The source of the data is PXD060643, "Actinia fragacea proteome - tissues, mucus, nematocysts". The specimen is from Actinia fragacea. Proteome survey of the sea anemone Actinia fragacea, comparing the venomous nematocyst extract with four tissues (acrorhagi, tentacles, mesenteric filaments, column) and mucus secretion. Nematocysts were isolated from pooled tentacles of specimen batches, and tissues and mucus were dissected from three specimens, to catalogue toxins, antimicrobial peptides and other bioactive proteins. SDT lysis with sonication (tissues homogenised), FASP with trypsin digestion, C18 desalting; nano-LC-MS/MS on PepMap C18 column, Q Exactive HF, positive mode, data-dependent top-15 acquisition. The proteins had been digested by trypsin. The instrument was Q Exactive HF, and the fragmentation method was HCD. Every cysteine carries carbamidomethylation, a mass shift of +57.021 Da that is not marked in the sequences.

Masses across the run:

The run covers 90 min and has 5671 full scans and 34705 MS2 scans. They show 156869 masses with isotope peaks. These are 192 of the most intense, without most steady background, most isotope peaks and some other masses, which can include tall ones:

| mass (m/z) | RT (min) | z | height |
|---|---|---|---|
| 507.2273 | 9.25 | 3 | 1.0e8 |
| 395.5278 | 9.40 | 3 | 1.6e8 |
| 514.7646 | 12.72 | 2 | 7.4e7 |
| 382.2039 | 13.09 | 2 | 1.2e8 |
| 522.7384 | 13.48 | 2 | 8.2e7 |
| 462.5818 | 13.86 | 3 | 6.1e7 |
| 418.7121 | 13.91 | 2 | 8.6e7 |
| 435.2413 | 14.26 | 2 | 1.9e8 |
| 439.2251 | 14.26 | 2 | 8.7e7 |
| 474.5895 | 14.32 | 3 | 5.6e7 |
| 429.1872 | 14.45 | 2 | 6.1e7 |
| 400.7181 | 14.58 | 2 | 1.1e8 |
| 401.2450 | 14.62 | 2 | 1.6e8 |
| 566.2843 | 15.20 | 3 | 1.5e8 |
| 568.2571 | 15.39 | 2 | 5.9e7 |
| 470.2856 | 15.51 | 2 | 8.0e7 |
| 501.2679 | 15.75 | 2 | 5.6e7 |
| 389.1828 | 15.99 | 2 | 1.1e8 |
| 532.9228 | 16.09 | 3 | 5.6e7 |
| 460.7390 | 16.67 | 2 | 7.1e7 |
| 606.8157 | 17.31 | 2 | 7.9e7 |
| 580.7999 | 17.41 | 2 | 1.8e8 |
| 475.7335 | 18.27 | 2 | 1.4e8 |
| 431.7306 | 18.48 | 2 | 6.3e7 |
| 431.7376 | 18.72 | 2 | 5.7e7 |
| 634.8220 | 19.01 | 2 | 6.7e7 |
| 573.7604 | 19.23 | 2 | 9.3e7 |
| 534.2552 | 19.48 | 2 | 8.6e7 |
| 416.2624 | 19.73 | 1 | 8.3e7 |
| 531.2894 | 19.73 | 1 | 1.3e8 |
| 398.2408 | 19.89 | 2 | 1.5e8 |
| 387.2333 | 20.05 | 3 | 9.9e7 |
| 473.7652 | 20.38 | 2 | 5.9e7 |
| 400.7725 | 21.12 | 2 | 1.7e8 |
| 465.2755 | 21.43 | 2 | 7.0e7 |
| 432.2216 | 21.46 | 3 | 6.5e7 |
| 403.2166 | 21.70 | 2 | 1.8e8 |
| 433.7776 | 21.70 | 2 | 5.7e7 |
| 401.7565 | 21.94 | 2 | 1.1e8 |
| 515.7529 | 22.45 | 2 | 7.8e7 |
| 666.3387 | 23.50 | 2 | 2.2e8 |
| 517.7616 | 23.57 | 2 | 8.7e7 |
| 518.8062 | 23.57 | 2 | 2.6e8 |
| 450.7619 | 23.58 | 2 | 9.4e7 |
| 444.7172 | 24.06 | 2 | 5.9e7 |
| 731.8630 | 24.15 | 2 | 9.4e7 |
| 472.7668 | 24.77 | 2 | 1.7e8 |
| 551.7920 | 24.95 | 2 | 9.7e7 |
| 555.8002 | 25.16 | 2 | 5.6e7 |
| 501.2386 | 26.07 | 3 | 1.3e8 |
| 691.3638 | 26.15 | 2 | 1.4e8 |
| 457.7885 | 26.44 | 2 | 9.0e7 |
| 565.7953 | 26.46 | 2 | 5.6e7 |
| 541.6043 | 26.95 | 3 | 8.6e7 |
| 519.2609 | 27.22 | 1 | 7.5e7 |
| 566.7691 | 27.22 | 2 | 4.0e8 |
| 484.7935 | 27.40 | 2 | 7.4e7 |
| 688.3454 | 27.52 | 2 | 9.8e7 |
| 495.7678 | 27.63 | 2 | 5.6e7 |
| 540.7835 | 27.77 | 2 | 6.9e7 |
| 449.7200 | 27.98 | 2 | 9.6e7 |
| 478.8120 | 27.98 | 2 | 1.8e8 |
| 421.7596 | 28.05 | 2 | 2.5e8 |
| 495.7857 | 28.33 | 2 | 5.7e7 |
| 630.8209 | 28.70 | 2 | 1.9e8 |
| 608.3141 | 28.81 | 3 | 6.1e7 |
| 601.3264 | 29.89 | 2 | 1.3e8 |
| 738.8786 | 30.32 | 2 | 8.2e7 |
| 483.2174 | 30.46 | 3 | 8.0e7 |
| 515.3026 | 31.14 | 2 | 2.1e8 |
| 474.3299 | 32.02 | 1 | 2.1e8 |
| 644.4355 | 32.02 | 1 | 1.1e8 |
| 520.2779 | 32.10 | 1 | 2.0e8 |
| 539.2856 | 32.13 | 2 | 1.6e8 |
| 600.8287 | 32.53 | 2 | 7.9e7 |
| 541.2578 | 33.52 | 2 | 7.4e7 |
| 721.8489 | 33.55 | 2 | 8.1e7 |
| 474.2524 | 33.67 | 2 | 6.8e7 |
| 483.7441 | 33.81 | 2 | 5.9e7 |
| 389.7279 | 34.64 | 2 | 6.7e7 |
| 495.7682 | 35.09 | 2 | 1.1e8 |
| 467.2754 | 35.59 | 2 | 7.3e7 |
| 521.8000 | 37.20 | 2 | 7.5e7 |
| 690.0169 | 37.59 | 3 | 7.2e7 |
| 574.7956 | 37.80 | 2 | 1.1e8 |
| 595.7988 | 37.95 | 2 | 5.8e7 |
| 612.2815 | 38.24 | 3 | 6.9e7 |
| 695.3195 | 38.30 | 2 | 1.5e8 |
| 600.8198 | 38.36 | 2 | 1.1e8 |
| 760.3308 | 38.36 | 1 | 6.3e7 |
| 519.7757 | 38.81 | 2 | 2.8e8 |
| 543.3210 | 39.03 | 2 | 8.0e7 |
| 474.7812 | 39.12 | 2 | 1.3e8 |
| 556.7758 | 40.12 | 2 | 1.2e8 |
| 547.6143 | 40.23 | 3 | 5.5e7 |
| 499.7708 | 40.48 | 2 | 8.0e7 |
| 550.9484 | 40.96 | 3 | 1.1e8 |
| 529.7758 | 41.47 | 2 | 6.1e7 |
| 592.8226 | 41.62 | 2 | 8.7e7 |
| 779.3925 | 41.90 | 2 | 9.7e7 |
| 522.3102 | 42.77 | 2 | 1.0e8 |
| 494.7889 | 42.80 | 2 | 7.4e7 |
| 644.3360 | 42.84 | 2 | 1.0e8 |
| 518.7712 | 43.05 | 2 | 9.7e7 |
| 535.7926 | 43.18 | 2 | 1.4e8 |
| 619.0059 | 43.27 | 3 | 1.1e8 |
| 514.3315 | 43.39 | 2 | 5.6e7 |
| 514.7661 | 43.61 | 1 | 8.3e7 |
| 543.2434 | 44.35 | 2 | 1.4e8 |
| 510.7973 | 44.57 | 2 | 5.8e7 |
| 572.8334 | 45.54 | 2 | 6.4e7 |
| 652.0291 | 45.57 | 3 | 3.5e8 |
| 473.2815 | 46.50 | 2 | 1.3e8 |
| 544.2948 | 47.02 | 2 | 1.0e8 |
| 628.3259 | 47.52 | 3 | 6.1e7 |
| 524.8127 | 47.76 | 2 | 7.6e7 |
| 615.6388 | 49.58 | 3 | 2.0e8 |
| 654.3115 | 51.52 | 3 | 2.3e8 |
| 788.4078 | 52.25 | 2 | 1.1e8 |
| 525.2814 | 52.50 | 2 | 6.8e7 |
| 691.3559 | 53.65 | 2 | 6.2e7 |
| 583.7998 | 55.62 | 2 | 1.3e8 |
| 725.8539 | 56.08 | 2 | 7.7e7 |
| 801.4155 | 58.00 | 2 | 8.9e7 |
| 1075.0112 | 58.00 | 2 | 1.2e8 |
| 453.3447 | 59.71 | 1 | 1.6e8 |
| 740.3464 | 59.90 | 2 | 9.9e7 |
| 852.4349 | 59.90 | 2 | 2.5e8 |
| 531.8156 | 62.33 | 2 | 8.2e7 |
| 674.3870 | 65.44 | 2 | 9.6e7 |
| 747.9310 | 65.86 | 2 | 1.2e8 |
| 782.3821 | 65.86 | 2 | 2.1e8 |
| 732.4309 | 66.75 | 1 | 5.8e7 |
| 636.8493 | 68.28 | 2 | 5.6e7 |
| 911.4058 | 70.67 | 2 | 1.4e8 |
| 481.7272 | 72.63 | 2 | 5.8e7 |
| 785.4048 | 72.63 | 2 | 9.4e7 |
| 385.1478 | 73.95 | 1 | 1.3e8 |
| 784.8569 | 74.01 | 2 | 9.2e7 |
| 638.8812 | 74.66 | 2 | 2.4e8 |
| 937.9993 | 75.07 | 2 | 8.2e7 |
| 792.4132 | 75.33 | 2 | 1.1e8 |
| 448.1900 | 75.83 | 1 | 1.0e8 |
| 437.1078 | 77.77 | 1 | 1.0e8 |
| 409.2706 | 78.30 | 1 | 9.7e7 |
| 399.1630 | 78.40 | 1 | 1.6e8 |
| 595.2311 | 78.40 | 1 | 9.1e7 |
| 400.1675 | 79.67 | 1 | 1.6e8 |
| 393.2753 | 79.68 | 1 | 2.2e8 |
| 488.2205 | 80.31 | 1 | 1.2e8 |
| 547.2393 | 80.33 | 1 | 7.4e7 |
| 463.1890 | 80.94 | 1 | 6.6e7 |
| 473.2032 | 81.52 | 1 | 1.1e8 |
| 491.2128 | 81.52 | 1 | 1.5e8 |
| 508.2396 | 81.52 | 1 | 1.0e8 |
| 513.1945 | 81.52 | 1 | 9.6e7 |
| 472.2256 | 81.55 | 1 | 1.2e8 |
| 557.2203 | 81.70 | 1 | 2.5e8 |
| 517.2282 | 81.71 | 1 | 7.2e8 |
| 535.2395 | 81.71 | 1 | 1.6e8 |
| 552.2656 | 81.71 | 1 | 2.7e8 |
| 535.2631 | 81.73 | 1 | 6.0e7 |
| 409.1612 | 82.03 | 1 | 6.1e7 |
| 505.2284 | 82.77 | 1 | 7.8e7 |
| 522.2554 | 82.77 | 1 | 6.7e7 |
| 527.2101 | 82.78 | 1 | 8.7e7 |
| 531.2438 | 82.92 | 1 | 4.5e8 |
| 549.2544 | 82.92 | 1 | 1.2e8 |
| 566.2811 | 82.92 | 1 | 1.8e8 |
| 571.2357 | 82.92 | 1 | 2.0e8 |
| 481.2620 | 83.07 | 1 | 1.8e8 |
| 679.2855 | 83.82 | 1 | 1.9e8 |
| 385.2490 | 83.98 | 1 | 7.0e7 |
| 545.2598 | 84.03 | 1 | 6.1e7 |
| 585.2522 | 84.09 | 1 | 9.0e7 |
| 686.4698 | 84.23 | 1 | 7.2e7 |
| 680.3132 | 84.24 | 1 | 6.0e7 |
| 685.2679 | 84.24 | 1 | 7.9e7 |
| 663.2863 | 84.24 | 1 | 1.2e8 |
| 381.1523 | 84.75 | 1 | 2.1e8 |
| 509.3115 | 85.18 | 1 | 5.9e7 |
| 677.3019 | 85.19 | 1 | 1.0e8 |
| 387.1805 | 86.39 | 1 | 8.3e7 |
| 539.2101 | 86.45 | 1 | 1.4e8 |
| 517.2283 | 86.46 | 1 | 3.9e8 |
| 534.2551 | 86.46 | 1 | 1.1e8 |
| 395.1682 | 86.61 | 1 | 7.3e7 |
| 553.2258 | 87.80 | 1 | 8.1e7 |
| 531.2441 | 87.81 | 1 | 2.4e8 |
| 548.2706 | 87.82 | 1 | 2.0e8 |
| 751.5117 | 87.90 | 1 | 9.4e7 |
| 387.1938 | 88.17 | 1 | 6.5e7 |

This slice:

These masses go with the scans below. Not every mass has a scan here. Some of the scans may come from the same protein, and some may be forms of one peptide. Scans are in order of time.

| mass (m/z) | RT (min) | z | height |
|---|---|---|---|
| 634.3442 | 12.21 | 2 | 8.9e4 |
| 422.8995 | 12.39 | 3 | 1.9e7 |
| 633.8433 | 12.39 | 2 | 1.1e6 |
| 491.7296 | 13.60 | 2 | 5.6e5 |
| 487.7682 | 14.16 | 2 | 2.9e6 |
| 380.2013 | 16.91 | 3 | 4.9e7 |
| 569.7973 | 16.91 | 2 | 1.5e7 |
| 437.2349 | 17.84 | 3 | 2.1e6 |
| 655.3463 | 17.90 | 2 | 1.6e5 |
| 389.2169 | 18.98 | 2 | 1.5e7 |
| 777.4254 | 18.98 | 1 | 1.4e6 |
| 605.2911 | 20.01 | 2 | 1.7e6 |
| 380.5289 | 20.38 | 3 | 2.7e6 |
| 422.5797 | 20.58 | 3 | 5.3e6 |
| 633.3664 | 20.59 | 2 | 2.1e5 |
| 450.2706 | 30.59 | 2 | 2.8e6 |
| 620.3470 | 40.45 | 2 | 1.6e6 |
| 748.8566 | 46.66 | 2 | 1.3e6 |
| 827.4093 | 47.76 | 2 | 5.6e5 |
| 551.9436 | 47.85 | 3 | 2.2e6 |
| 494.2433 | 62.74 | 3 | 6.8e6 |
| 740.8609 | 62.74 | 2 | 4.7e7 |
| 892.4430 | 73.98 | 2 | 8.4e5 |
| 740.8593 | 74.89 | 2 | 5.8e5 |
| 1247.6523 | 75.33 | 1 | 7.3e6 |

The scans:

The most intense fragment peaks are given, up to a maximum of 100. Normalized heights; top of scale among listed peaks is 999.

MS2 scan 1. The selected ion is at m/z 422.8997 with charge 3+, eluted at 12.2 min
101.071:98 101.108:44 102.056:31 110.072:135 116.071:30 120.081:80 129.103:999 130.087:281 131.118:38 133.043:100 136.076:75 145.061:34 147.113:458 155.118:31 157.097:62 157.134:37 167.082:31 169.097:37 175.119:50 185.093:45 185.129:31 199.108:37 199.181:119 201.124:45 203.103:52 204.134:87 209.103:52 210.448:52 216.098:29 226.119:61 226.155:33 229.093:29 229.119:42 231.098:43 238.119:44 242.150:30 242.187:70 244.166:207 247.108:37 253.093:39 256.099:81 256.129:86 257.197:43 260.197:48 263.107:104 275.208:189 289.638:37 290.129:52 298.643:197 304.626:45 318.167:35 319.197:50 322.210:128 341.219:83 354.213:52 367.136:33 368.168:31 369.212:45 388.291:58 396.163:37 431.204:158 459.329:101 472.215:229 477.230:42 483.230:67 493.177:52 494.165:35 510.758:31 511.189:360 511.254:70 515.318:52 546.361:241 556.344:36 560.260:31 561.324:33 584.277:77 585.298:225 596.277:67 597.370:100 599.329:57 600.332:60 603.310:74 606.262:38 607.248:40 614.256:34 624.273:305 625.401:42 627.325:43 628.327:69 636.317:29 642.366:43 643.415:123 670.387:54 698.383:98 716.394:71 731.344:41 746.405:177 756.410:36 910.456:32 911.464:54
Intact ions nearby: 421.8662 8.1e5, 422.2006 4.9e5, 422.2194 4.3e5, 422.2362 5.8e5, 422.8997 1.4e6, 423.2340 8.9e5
Candidate peptides:
#1 SGNHDLPSAIKK 0.98
Source protein: 50 kDa hatching enzyme-like (LOC116289245, A0A6P8H6G9, Actinia tenebrosa)
Labelled peaks: imm K 101.108; imm H 110.072; y1-18 129.103; y1-17 130.087; b2 145.061; y1 147.113; int PSA-18 238.119; b5^2+ 256.099; int PSA 256.129; y2-18 257.197; y2 275.208; y6^2+ 322.210; int NHD 367.136; a4 368.168; int LPSA 369.212; y3 388.291; b4 396.163; y4 459.329; b5-18 493.177; b5-17 494.165; b5 511.189; y5 546.361; a6 596.277; b6-18 606.262; b6-17 607.248; b6 624.273; y6-18 625.401; y6 643.415
Looks chimeric with: VGQEITAK, 2+, precursor 423.24. Ions: b2 157.097; y3 319.197; y5 561.324; b6 628.327; y7 746.405

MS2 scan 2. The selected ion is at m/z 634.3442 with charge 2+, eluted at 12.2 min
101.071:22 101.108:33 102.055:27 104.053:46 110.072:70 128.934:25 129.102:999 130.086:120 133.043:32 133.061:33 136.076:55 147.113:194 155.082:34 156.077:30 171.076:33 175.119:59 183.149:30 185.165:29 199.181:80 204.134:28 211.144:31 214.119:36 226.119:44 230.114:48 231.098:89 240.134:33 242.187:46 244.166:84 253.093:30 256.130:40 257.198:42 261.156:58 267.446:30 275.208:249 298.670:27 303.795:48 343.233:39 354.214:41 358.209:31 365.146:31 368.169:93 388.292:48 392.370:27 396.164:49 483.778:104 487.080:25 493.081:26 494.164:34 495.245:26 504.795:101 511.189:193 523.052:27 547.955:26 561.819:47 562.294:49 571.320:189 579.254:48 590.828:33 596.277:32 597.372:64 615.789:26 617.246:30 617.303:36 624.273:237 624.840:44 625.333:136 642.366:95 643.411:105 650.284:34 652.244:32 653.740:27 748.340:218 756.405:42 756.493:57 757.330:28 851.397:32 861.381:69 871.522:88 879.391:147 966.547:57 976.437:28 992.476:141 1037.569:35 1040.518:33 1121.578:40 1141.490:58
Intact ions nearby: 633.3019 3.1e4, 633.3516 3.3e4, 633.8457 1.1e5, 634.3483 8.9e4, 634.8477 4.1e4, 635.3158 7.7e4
Candidate peptides:
#1 SGNHDLPSAIKK with an M+1 precursor 0.99
Source protein: 50 kDa hatching enzyme-like (LOC116289245, A0A6P8H6G9, Actinia tenebrosa)
Labelled peaks: imm K 101.108; imm H 110.072; y1-18 129.102; y1-17 130.086; y1 147.113; int PSA 256.130; y2-18 257.198; y2 275.208; a4 368.169; y3 388.292; b4 396.164; b5-17 494.164; y9^2+ 504.795; b5 511.189; y10^2+ 561.819; a6 596.277; b6 624.273; precursor-18^2+ 624.840; precursor-17^2+ 625.333; y6 643.411; y7 756.493; a9 851.397; b9-18 861.381; y8 871.522; b9 879.391; b10 992.476

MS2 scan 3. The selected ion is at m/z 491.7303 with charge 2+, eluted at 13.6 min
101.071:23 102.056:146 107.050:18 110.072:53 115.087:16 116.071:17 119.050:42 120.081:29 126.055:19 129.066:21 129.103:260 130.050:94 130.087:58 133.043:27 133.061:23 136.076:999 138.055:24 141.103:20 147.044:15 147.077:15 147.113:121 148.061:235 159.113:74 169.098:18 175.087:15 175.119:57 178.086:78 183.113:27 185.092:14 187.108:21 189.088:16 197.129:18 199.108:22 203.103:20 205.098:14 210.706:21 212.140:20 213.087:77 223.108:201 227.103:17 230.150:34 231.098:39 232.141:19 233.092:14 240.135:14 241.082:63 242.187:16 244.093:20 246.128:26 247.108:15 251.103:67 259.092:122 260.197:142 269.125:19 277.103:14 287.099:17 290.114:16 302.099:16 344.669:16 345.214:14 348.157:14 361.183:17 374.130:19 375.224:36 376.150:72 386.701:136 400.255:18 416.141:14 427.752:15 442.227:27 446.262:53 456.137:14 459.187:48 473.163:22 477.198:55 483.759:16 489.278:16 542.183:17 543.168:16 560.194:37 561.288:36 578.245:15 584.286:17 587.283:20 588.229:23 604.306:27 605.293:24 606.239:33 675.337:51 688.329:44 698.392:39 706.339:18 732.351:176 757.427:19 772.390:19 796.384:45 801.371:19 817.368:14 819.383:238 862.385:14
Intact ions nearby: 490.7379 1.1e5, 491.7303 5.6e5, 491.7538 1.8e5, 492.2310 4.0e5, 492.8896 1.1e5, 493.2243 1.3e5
Candidate peptides:
#1 YSGNDADLK 0.99
Source protein: a variant or close relative of 50 kDa hatching enzyme-like (LOC116289245, A0A6P8H6G9, Actinia tenebrosa)
Labelled peaks: y1-18 129.103; y1-17 130.087; imm Y 136.076; y1 147.113; a2 223.108; b2-18 233.092; y2-18 242.187; b2 251.103; y2 260.197; int GND 287.099; b3-18 290.114; int DAD 302.099; int SGND 374.130; y3 375.224; int NDAD 416.141; y4 446.262; y5 561.288; y6 675.337; y7 732.351; y8-18 801.371; y8 819.383

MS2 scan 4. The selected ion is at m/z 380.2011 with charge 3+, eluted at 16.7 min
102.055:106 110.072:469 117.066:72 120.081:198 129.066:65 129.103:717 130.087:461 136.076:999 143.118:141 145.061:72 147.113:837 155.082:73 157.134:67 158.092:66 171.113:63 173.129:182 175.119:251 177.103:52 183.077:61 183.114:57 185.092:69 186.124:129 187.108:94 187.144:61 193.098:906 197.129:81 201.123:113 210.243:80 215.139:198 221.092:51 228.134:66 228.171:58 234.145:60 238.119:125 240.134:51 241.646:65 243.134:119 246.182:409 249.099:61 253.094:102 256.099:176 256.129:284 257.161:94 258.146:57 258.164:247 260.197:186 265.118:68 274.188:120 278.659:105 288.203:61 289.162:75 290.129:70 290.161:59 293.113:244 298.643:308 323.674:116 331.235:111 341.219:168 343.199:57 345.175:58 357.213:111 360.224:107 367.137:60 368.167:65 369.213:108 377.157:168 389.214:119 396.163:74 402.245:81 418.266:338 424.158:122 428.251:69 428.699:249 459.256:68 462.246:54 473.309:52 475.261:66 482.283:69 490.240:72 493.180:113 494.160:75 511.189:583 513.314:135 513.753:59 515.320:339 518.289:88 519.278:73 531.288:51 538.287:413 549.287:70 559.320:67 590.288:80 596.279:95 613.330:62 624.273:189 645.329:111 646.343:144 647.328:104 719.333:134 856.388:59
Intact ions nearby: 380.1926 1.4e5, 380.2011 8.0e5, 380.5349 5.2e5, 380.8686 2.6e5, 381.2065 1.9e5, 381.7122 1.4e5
Against scan 1, this peptide measures about 128.10 Da lighter. Shared peaks include that scan's b2, b4, b5, b5^2+, b6 and y1. Shifted by that mass, divided by the ion's charge: scan 1's y3 to 260.197 (y2 here), y4 to 331.235 (y3 here), y5 to 418.266 (y4 here), y6 to 515.320 (y5 here), y6^2+ to 258.164 (y5^2+ here).
Candidate peptides:
#1 SGNHDLPSAIK 0.99
Source protein: 50 kDa hatching enzyme-like (LOC116289245, A0A6P8H6G9, Actinia tenebrosa)
Labelled peaks: imm H 110.072; a2 117.066; y1-18 129.103; y1-17 130.087; b2 145.061; y1 147.113; y4-17^2+ 201.123; int PSA-18 238.119; b5^2+ 256.099; int PSA 256.129; y5^2+ 258.164; y2 260.197; y3 331.235; int NHD 367.137; a4 368.167; int LPSA 369.213; b4 396.163; y4 418.266; int GNHD 424.158; b5-18 493.180; b5-17 494.160; b5 511.189; y5 515.320; a6 596.279; b6 624.273
Looks chimeric with: LGIHEDSVNR, 3+, precursor 380.53. Ions: b2 171.113; y1 175.119; y2 289.162; y4 475.261; y5 590.288; y6 719.333; y7 856.388

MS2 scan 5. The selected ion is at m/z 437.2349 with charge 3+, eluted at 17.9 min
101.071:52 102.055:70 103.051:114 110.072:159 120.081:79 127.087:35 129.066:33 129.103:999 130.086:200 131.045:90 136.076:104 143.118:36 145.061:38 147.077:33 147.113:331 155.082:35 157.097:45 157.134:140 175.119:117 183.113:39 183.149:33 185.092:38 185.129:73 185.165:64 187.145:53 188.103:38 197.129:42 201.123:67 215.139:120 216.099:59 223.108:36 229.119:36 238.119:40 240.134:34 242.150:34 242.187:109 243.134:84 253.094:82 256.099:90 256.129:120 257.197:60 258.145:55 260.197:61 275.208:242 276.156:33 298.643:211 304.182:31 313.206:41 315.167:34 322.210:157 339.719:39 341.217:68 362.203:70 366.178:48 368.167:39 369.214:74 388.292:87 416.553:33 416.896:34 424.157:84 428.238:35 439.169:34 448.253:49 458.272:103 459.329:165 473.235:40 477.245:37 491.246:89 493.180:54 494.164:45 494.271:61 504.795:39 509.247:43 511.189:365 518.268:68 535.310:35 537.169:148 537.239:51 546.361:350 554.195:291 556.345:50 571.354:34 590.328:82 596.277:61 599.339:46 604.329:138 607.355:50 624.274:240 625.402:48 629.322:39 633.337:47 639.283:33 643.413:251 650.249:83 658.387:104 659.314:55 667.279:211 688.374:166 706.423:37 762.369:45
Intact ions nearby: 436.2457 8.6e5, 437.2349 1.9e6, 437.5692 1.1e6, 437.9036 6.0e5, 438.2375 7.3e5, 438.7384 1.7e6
Compared with scan 1, the neutral mass is about 43.01 Da heavier. Recurring here: that scan's y1, y2, y3, y4, y5, y6 and y6^2+. Shifted by that mass: scan 1's b4 to 439.169, b5 to 554.195, b6 to 667.279.
Candidate peptides:
#1 [+43.0058]-SGNHDLPSAIKK 0.90
Source protein: 50 kDa hatching enzyme-like (LOC116289245, A0A6P8H6G9, Actinia tenebrosa)
Labelled peaks: a1 103.051; imm H 110.072; y1-18 129.103; y1-17 130.086; b1 131.045; y1 147.113; int PSA-18 238.119; int PSA 256.129; y2-18 257.197; y2 275.208; y6-18^2+ 313.206; y6^2+ 322.210; int HDL 366.178; int LPSA 369.214; y3 388.292; int GNHD 424.157; b4 439.169; y4 459.329; y9^2+ 504.795; b5-17 537.169; y5 546.361; b5 554.195; y11^2+ 590.328; y6-18 625.402; a6 639.283; y6 643.413; b6-17 650.249; b6 667.279

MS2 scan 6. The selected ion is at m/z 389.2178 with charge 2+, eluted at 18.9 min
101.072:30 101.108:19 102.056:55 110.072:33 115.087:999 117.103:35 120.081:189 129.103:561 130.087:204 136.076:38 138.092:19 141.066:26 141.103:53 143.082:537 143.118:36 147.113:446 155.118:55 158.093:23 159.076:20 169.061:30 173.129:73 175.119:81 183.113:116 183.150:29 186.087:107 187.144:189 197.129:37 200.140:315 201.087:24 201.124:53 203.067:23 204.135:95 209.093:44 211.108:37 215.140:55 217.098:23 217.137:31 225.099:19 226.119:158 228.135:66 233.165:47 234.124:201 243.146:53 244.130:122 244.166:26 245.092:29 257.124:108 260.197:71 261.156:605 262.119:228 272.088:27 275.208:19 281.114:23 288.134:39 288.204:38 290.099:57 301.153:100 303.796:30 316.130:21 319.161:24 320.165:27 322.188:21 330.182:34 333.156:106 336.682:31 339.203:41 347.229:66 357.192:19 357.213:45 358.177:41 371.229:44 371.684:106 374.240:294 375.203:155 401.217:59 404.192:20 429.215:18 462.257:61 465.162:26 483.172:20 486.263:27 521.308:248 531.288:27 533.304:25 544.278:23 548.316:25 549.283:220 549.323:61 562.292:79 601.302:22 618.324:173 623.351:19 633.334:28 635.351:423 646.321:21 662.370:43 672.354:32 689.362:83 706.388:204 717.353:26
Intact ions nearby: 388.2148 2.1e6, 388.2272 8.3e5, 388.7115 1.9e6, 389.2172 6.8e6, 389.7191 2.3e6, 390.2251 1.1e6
Candidate peptides:
#1 AANFLNK 0.99
Source protein: 50 kDa hatching enzyme-like (LOC116289245, A0A6P8H6G9, Actinia tenebrosa)
Labelled peaks: imm K 101.108; a2 115.087; imm F 120.081; y1-18 129.103; y1-17 130.087; b2 143.082; y1 147.113; int AN-28 158.093; int AN 186.087; int LN-28 200.140; int LN 228.135; int NF-28 234.124; y2-18 243.146; y2-17 244.130; b3 257.124; y2 261.156; int NF 262.119; int ANF 333.156; y3-17 357.213; y3 374.240; int NFL 375.203; b4 404.192; y4 521.308; y5-17 618.324; y5 635.351; y6-17 689.362; y6 706.388

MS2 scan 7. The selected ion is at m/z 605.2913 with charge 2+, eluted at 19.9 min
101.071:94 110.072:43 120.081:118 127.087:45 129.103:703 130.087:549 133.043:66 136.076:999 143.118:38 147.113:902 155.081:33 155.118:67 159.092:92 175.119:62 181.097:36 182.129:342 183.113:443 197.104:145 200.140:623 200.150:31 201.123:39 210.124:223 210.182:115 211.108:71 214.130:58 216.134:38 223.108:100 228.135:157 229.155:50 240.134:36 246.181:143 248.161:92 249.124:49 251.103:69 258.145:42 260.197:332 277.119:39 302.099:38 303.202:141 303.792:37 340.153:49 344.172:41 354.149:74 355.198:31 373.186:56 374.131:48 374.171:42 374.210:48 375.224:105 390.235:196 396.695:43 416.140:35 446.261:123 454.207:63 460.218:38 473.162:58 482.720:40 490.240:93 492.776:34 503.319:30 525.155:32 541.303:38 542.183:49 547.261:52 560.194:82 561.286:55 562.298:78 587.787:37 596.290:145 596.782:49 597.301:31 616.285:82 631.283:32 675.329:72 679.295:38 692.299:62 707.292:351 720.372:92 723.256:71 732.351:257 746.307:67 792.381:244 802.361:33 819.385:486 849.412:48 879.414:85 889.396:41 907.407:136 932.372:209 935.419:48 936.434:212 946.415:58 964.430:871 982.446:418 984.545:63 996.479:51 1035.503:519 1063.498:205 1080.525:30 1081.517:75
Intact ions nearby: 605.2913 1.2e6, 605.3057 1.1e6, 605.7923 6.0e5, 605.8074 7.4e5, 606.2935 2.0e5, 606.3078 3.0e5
Against scan 3, this peptide measures about 227.12 Da heavier. The peaks in common include scan 3's y1, y2, y3, y4, y5, y6, y7 and y8.
Candidate peptides:
#1 QVYSGNDADLK 0.99
Source protein: a variant or close relative of 50 kDa hatching enzyme-like (LOC116289245, A0A6P8H6G9, Actinia tenebrosa)
Labelled peaks: a1 101.071; y1-18 129.103; y1-17 130.087; imm Y 136.076; y1 147.113; a2 200.140; b2-18 210.124; b2-17 211.108; int YS-28 223.108; b2 228.135; int YS 251.103; y2 260.197; int DAD 302.099; b3-18 373.186; int SGND 374.131; b3-17 374.171; y3 375.224; int NDAD 416.140; y4 446.261; b4-18 460.218; y9-18^2+ 482.720; y5 561.286; precursor-18^2+ 596.290; precursor-17^2+ 596.782; b6-18 631.283; y6 675.329; y7 732.351; b7-18 746.307; y8-17 802.361; y8 819.385; b9-18 932.372; y9-18 964.430; y9 982.446; y10-18 1063.498; y10 1081.517

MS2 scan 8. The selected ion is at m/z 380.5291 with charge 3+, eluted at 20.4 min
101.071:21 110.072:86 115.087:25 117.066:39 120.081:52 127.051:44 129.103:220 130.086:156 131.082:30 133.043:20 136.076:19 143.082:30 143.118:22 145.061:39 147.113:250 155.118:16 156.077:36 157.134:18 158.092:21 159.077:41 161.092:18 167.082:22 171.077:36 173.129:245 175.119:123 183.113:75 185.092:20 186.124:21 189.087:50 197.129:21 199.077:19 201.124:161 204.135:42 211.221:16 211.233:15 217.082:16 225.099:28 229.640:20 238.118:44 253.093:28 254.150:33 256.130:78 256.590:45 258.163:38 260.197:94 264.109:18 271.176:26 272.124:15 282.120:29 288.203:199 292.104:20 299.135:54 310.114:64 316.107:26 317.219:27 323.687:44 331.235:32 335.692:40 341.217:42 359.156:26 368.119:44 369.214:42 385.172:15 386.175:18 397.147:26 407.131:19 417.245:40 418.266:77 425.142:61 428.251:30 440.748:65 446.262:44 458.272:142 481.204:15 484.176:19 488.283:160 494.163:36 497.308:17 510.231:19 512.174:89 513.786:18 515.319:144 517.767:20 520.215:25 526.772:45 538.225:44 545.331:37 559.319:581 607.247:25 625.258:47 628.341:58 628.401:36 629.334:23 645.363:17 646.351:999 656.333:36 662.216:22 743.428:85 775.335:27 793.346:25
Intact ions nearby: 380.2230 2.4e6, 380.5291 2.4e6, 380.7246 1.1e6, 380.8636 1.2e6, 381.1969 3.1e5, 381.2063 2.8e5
Relative to scan 4, the neutral mass is about 0.98 Da heavier. Shared peaks include scan 4's b2, y1, y2, y3, y4, y5 and y5^2+. Shifted by that mass, divided by the ion's charge: that scan's b4 to 397.147, b5 to 512.174, b5^2+ to 256.590, b6 to 625.258.
Candidate peptides:
#1 SGN[+0.9840]HDLPSAIK 0.98
Source protein: 50 kDa hatching enzyme-like (LOC116289245, A0A6P8H6G9, Actinia tenebrosa)
Labelled peaks: imm H 110.072; a2 117.066; b2-18 127.051; y1-18 129.103; y1-17 130.086; b2 145.061; y1 147.113; b4^2+ 199.077; y4-17^2+ 201.124; int PSA-18 238.118; int PSA 256.130; b5^2+ 256.590; y5^2+ 258.163; y2 260.197; int GN[+0.9840]H 310.114; y3 331.235; int N[+0.9840]HD 368.119; int LPSA 369.214; b4 397.147; y4 418.266; int GN[+0.9840]HD 425.142; y8^2+ 440.748; int N[+0.9840]HDL 481.204; a5 484.176; b5-18 494.163; y5-18 497.308; b5 512.174; y5 515.319; y10-18^2+ 517.767; y10^2+ 526.772; b6-18 607.247; b6 625.258; y6 628.401; y7 743.428

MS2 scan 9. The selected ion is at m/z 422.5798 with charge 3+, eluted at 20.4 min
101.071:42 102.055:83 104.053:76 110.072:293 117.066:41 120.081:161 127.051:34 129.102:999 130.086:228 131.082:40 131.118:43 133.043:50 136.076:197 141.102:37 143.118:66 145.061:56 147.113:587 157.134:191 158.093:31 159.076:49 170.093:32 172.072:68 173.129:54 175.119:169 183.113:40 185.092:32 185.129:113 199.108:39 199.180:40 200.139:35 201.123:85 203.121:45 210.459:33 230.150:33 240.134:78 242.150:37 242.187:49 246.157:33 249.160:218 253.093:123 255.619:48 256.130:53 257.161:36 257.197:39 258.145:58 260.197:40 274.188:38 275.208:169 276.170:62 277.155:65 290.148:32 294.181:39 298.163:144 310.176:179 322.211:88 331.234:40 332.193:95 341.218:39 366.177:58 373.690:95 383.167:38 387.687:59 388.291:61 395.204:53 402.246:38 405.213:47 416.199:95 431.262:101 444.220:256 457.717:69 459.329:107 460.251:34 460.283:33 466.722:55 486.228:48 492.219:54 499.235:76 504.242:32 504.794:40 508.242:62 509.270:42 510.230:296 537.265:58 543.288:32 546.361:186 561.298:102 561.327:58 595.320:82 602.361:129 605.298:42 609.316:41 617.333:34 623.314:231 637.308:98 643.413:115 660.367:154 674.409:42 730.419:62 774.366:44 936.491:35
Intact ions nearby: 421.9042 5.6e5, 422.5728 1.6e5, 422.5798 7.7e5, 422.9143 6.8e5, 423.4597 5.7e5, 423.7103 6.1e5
Candidate peptides:
#1 SGIHDLPSAIKK 0.99
Source protein: a variant or close relative of 50 kDa hatching enzyme-like (LOC116289245, A0A6P8H6G9, Actinia tenebrosa)
Labelled peaks: imm H 110.072; a2 117.066; b2-18 127.051; y1-18 129.102; y1-17 130.086; b2 145.061; y1 147.113; a3 230.150; b3-18 240.134; b5^2+ 255.619; int PSA 256.130; y2-18 257.197; b3 258.145; y2 275.208; y6^2+ 322.211; int IHD 366.177; y3 388.291; b4 395.204; y4 459.329; b5-18 492.219; y9^2+ 504.794; b5 510.230; y5 546.361; a6 595.320; b6-18 605.298; b6 623.314; y6 643.413

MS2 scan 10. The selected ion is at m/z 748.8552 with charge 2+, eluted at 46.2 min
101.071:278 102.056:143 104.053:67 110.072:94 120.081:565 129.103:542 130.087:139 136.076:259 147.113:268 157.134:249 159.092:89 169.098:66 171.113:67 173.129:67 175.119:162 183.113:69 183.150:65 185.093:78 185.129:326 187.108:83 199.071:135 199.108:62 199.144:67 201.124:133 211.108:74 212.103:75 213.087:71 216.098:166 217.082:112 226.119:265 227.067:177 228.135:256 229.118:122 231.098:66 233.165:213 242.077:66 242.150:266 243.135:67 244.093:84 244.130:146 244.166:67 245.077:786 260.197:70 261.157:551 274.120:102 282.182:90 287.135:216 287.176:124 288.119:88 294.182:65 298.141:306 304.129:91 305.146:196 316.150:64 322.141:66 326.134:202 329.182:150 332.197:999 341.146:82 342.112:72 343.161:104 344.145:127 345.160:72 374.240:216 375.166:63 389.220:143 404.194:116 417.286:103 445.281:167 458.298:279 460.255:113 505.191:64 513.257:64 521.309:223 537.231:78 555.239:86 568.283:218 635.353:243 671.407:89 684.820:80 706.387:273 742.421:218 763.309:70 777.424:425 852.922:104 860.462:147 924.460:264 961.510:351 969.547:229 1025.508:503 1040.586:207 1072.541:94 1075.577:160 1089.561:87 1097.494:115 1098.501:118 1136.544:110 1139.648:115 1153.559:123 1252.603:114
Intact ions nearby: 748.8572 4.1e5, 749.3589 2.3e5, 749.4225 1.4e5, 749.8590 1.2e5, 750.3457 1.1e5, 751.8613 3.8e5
Compared with scan 6, the neutral mass is about 719.27 Da heavier. The peaks in common include scan 6's y1, y2, y3, y4, y5 and y6.
Candidate peptides:
#1 EDVQTM[+15.9949]AANFLNK 0.99
Source protein: 50 kDa hatching enzyme-like (LOC116289245, A0A6P8H6G9, Actinia tenebrosa)
Labelled peaks: imm Q 101.071; a1 102.056; imm M 104.053; imm F 120.081; y1-18 129.103; y1-17 130.087; y1 147.113; a2 217.082; b2-18 227.067; y2-17 244.130; b2 245.077; y2 261.157; a3 316.150; b3-18 326.134; int VQT 329.182; int DVQ 343.161; b3 344.145; y3 374.240; y7^2+ 389.220; int AANF 404.194; y9^2+ 513.257; y4 521.309; b5-18 555.239; y10-18^2+ 568.283; y5 635.353; y6 706.387; y7 777.424; y8-64 860.462; y8 924.460; y9-64 961.510; y9 1025.508; y10-17 1136.544; y10 1153.559

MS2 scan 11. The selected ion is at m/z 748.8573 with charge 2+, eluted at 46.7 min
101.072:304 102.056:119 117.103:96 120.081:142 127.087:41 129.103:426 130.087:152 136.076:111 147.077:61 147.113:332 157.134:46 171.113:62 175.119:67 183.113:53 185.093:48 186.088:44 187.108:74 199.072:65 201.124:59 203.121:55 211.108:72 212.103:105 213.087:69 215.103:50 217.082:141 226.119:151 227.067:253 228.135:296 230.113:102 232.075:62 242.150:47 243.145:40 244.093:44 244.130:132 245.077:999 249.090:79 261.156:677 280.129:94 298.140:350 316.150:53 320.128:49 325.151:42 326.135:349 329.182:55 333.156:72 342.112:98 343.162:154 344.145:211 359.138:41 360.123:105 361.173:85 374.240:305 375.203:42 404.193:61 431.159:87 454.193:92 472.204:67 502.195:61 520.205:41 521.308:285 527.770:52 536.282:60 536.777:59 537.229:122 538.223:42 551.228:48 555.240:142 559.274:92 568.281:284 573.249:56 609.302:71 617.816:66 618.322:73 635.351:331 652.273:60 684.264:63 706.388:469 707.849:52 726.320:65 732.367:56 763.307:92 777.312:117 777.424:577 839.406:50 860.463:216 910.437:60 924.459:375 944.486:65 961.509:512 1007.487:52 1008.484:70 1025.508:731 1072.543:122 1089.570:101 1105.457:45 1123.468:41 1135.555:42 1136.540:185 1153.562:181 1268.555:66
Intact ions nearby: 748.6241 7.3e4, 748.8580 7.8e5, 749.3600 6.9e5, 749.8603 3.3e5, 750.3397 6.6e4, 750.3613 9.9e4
Same precursor as scan 10. The peaks in common include that scan's y3, y4, y5, y6, y7, y8, y9 and y10.
Candidate peptides:
#1 EDVQTM[+15.9949]AANFLNK 0.99
Source protein: 50 kDa hatching enzyme-like (LOC116289245, A0A6P8H6G9, Actinia tenebrosa)
Labelled peaks: imm Q 101.072; a1 102.056; imm F 120.081; y1-18 129.103; y1-17 130.087; y1 147.113; int AN 186.088; int DV-28 187.108; int QT-18 212.103; int DV 215.103; a2 217.082; b2-18 227.067; int VQ 228.135; int QT 230.113; y2-18 243.145; y2-17 244.130; b2 245.077; int TM[+15.9949] 249.090; y2 261.156; a3 316.150; int TM[+15.9949]A 320.128; b3-18 326.135; int VQT 329.182; int ANF 333.156; int DVQ 343.162; b3 344.145; y3 374.240; int NFL 375.203; int AANF 404.193; b4-18 454.193; b4 472.204; y4 521.308; b5-18 555.240; y10-18^2+ 568.281; b5 573.249; y11-18^2+ 617.816; y5-17 618.322; y5 635.351; y6 706.388; y7 777.424; y8-64 860.463; y8 924.459; y9-64 961.509; y9-17 1008.484; y9 1025.508; y10-64 1089.570; b10-18 1105.457; b10 1123.468; y10-18 1135.555; y10-17 1136.540; y10 1153.562

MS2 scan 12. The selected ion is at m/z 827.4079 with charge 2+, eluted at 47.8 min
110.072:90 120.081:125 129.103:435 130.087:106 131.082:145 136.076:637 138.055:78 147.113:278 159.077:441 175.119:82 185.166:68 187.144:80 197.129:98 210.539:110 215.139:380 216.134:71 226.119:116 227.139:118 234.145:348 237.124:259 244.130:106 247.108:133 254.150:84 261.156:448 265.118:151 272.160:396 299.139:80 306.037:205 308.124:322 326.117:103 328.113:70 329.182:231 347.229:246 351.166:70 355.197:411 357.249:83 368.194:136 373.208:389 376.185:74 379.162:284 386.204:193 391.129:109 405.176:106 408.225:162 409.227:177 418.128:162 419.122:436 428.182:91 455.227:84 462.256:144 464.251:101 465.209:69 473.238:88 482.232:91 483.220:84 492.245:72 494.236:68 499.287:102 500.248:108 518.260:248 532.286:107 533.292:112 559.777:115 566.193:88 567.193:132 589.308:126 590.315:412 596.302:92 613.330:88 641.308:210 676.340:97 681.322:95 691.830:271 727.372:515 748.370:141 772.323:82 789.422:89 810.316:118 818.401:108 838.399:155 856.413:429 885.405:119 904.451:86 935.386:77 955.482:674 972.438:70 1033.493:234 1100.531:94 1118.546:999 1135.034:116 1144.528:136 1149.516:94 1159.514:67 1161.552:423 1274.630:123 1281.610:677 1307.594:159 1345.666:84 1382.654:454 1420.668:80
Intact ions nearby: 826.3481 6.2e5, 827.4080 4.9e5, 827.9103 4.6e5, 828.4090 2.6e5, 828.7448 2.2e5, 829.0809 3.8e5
Candidate peptides:
#1 SALTYYVEHGADLSK 0.99
Source protein: a variant or close relative of 50 kDa hatching enzyme-like (LOC116289245, A0A6P8H6G9, Actinia tenebrosa)
Labelled peaks: imm H 110.072; y1-18 129.103; y1-17 130.087; a2 131.082; imm Y 136.076; y1 147.113; b2 159.077; int LT-28 187.144; int LT-18 197.129; int LT 215.139; y2-18 216.134; y2 234.145; int TY-28 237.124; int TY-18 247.108; b3-18 254.150; int TY 265.118; b3 272.160; y3 347.229; b4-18 355.197; b4 373.208; int TYY 428.182; y4 462.256; b5-18 518.260; y5 533.292; y10^2+ 559.777; y6 590.315; y11^2+ 641.308; b6-18 681.322; y12^2+ 691.830; y7 727.372; y13^2+ 748.370; precursor-18^2+ 818.401; y8-18 838.399; y8 856.413; y9 955.482; y10-18 1100.531; y10 1118.546; y11 1281.610; b12 1307.594; y12 1382.654; b13 1420.668

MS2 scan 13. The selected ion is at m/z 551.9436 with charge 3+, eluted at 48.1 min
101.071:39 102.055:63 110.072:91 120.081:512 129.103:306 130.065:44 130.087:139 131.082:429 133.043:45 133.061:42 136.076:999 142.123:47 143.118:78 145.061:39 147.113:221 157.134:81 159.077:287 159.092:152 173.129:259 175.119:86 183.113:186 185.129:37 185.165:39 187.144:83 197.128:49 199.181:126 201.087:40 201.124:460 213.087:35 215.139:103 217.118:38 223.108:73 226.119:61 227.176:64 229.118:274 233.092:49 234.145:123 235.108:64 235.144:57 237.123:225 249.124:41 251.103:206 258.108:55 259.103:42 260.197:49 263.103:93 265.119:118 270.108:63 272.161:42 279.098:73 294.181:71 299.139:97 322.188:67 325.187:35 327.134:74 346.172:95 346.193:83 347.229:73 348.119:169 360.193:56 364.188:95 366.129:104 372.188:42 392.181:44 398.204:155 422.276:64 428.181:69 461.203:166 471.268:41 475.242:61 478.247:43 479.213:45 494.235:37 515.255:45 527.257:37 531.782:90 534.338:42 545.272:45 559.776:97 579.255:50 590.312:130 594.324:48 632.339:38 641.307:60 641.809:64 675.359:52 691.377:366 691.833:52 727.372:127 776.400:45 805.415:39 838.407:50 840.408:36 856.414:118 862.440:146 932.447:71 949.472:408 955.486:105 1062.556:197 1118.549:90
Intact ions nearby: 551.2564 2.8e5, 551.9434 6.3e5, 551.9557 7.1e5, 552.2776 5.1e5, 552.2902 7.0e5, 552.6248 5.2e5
The same neutral mass as scan 12, in a different charge state and at about the same time. The peaks in common include scan 12's y6, y7, y8, y9, y10, y10^2+, y11^2+ and y12^2+.
Candidate peptides:
#1 SALTYYVEHGADLSK 0.99
Source protein: a variant or close relative of 50 kDa hatching enzyme-like (LOC116289245, A0A6P8H6G9, Actinia tenebrosa)
Labelled peaks: imm E 102.055; imm H 110.072; y1-18 129.103; y1-17 130.087; a2 131.082; imm Y 136.076; y1 147.113; b2 159.077; y2-17 217.118; y2 234.145; b3 272.161; y3 347.229; y7^2+ 364.188; int TYY 428.181; y9^2+ 478.247; y10^2+ 559.776; y6 590.312; y11^2+ 641.307; y11^2+ isotope 641.809; y12^2+ 691.833; y7 727.372; y8-18 838.407; y8 856.414; y9 955.486; y10 1118.549
Looks chimeric with: LDYSIISGNPGDKFK, 3+, precursor 551.96. Ions: b2 229.118; y2 294.181; b3 392.181; y3 422.276; b4 479.213; y5 594.324; y6 691.377; y7 805.415; y8 862.440; y9 949.472; y10 1062.556

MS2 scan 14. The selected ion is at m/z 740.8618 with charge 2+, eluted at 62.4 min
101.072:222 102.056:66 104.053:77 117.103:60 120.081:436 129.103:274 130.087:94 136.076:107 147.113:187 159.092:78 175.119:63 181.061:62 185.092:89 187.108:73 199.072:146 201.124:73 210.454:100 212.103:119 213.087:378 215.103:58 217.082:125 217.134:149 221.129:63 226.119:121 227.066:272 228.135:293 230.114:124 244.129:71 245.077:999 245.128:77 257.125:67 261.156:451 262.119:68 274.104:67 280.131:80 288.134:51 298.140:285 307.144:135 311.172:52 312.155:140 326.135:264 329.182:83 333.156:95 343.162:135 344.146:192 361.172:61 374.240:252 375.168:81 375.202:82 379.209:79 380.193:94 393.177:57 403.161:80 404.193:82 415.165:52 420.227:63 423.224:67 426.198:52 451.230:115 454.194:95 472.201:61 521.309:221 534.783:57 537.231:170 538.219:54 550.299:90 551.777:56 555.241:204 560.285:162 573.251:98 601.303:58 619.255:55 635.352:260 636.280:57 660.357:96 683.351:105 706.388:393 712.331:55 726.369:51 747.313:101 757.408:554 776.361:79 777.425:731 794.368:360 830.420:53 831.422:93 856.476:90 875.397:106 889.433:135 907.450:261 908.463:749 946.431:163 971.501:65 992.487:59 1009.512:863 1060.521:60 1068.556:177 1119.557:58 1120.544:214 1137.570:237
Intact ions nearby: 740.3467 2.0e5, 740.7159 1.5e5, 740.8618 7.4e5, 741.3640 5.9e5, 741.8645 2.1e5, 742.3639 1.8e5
Against scan 10, this peptide measures about 15.99 Da lighter. Shared peaks include scan 10's b3, y1, y2, y3, y4, y5, y6 and y7. Shifted by that mass: that scan's y8 to 908.463, y9 to 1009.512, y10 to 1137.570.
Candidate peptides:
#1 EDVQTMAANFLNK 0.99
Source protein: 50 kDa hatching enzyme-like (LOC116289245, A0A6P8H6G9, Actinia tenebrosa)
Labelled peaks: imm Q 101.072; a1 102.056; imm M 104.053; imm F 120.081; y1-18 129.103; y1-17 130.087; y1 147.113; int DV-28 187.108; int QT-18 212.103; int DV 215.103; a2 217.082; b2-18 227.066; int VQ 228.135; int QT 230.114; y2-17 244.129; b2 245.077; int AAN 257.125; y2 261.156; int NF 262.119; int VQT-18 311.172; b3-18 326.135; int VQT 329.182; int ANF 333.156; int DVQ 343.162; b3 344.146; y3 374.240; int TMAA 375.168; int NFL 375.202; int AANF 404.193; b4-18 454.194; b4 472.201; y4 521.309; b5-18 555.241; y10-18^2+ 560.285; b5 573.251; y5 635.352; y6 706.388; y7 777.425; y8 908.463; y9-17 992.487; y9 1009.512; y10-18 1119.557; y10-17 1120.544; y10 1137.570

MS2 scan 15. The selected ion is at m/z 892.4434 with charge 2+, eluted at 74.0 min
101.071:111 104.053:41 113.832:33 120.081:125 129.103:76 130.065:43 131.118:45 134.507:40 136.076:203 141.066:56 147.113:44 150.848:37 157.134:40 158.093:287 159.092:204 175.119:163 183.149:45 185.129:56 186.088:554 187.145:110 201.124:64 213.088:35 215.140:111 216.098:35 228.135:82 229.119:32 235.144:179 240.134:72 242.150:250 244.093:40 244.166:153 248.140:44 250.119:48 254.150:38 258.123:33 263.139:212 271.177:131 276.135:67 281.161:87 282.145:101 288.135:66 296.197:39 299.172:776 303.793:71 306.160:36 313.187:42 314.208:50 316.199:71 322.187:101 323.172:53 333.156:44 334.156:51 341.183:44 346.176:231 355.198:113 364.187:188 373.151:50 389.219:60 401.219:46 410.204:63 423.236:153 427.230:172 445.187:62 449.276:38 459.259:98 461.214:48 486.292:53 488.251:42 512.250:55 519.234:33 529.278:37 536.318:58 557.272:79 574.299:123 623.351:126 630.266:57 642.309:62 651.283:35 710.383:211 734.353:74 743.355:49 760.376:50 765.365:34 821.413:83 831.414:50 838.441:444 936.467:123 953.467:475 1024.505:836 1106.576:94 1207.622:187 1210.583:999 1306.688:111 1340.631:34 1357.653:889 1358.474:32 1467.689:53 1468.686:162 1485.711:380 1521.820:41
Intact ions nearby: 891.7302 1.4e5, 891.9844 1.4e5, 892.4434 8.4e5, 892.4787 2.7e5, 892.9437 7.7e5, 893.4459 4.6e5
Candidate peptides:
#1 NALQFWADQSSLTFR 0.99
Source protein: a variant or close relative of 50 kDa hatching enzyme-like (LOC116289245, A0A6P8H6G9, Actinia tenebrosa)
Labelled peaks: imm Q 101.071; imm F 120.081; int AL-28 157.134; a2 158.093; imm W 159.092; y1 175.119; int AL 185.129; b2 186.088; int LT-28 187.145; int SL 201.124; int LT 215.140; int QS 216.098; int LQ 242.150; int DQ 244.093; int QF-28 248.140; int WA 258.123; a3 271.177; int QF 276.135; b3-18 281.161; b3-17 282.145; b3 299.172; int FW-28 306.160; int ALQ 313.187; y2 322.187; int FW 334.156; int WAD 373.151; int LQF 389.219; b4-17 410.204; y3 423.236; b4 427.230; y4 536.318; b5-17 557.272; b5 574.299; y5 623.351; y6 710.383; y12-18^2+ 734.353; y12^2+ 743.355; b6 760.376; y7-17 821.413; b7 831.414; y7 838.441; y8 953.467; y9 1024.505; y10 1210.583; y11-17 1340.631; y11 1357.653; y12-18 1467.689; y12-17 1468.686; y12 1485.711

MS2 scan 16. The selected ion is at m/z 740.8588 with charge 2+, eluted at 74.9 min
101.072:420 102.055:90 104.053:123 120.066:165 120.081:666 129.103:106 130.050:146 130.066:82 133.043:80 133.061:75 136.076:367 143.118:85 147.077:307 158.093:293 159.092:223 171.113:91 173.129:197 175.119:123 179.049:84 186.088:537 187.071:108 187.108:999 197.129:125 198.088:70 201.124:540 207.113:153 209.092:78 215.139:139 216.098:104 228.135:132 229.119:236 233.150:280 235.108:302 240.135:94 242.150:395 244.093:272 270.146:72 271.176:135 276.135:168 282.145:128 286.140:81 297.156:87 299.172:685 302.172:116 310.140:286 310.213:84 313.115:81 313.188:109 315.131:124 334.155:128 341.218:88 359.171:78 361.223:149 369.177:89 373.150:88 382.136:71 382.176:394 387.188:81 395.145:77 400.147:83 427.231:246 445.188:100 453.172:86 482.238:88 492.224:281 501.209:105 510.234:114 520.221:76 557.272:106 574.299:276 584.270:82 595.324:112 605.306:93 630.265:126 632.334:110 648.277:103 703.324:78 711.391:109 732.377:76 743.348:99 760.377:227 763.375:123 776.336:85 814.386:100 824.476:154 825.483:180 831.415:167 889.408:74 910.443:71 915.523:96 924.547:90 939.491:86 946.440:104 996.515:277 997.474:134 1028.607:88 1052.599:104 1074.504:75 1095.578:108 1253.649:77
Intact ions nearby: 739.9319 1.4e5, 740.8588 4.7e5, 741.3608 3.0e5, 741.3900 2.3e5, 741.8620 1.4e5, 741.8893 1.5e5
Against scan 15, the neutral mass is about 303.17 Da lighter. Recurring here: that scan's b2, b3, b4, b5, b6 and b7. Moved by the same mass: that scan's y3 to 120.066 (y1 here), y4 to 233.150 (y2 here).
Candidate peptides:
#1 NALQFWADQSSLT 0.99
Source protein: a variant or close relative of 50 kDa hatching enzyme-like (LOC116289245, A0A6P8H6G9, Actinia tenebrosa)
Labelled peaks: imm Q 101.072; y1-18 102.055; y1 120.066; imm F 120.081; a2 158.093; imm W 159.092; b2 186.088; y2-18 215.139; y2 233.150; a3 271.176; b3-17 282.145; b3 299.172; y3-18 302.172; int ALQ 313.188; int ADQ 315.131; int WAD 373.150; b4 427.231; int WADQ 501.209; int FWAD 520.221; b5-17 557.272; b5 574.299; y7-18 703.324; b6-17 743.348; b6 760.377; b7-17 814.386; b7 831.415; y8-18 889.408; b8 946.440; b9 1074.504

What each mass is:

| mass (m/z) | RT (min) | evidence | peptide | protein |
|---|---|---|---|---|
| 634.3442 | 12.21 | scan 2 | SGNHDLPSAIKK with an M+1 precursor | 50 kDa hatching enzyme-like (A0A6P8H6G9) |
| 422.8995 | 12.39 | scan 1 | SGNHDLPSAIKK | 50 kDa hatching enzyme-like (A0A6P8H6G9) |
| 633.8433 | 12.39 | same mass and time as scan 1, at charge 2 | SGNHDLPSAIKK | 50 kDa hatching enzyme-like (A0A6P8H6G9) |
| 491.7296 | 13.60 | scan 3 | YSGNDADLK | a variant or close relative of 50 kDa hatching enzyme-like (A0A6P8H6G9) |
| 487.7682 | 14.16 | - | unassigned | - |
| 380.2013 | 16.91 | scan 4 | SGNHDLPSAIK | 50 kDa hatching enzyme-like (A0A6P8H6G9) |
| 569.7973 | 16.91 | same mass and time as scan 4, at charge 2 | SGNHDLPSAIK | 50 kDa hatching enzyme-like (A0A6P8H6G9) |
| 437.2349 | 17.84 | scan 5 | [+43.0058]-SGNHDLPSAIKK | 50 kDa hatching enzyme-like (A0A6P8H6G9) |
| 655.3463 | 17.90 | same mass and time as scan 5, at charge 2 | [+43.0058]-SGNHDLPSAIKK | 50 kDa hatching enzyme-like (A0A6P8H6G9) |
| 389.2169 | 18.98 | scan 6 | AANFLNK | 50 kDa hatching enzyme-like (A0A6P8H6G9) |
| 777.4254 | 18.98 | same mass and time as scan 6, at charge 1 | AANFLNK | 50 kDa hatching enzyme-like (A0A6P8H6G9) |
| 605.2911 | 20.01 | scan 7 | QVYSGNDADLK | a variant or close relative of 50 kDa hatching enzyme-like (A0A6P8H6G9) |
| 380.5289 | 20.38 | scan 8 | SGN[+0.9840]HDLPSAIK | 50 kDa hatching enzyme-like (A0A6P8H6G9) |
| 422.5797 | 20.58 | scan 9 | SGIHDLPSAIKK | a variant or close relative of 50 kDa hatching enzyme-like (A0A6P8H6G9) |
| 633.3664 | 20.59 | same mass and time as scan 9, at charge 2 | SGIHDLPSAIKK | a variant or close relative of 50 kDa hatching enzyme-like (A0A6P8H6G9) |
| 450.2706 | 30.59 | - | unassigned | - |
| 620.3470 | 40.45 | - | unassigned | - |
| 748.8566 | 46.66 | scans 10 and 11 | EDVQTM[+15.9949]AANFLNK | 50 kDa hatching enzyme-like (A0A6P8H6G9) |
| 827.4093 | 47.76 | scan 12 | SALTYYVEHGADLSK | a variant or close relative of 50 kDa hatching enzyme-like (A0A6P8H6G9) |
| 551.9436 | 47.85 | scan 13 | SALTYYVEHGADLSK | a variant or close relative of 50 kDa hatching enzyme-like (A0A6P8H6G9) |
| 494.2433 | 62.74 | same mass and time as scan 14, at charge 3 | EDVQTMAANFLNK | 50 kDa hatching enzyme-like (A0A6P8H6G9) |
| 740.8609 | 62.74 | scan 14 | EDVQTMAANFLNK | 50 kDa hatching enzyme-like (A0A6P8H6G9) |
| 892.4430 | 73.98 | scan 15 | NALQFWADQSSLTFR | a variant or close relative of 50 kDa hatching enzyme-like (A0A6P8H6G9) |
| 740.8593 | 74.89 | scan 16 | NALQFWADQSSLT | a variant or close relative of 50 kDa hatching enzyme-like (A0A6P8H6G9) |
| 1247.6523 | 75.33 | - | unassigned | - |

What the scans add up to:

- Scans 1, 2, 3, 4, 5, 6, 7, 8, 9, 10, 11, 12, 13, 14, 15 and 16: 10 peptides of 50 kDa hatching enzyme-like (LOC116289245, A0A6P8H6G9, Actinia tenebrosa) or of its close relatives.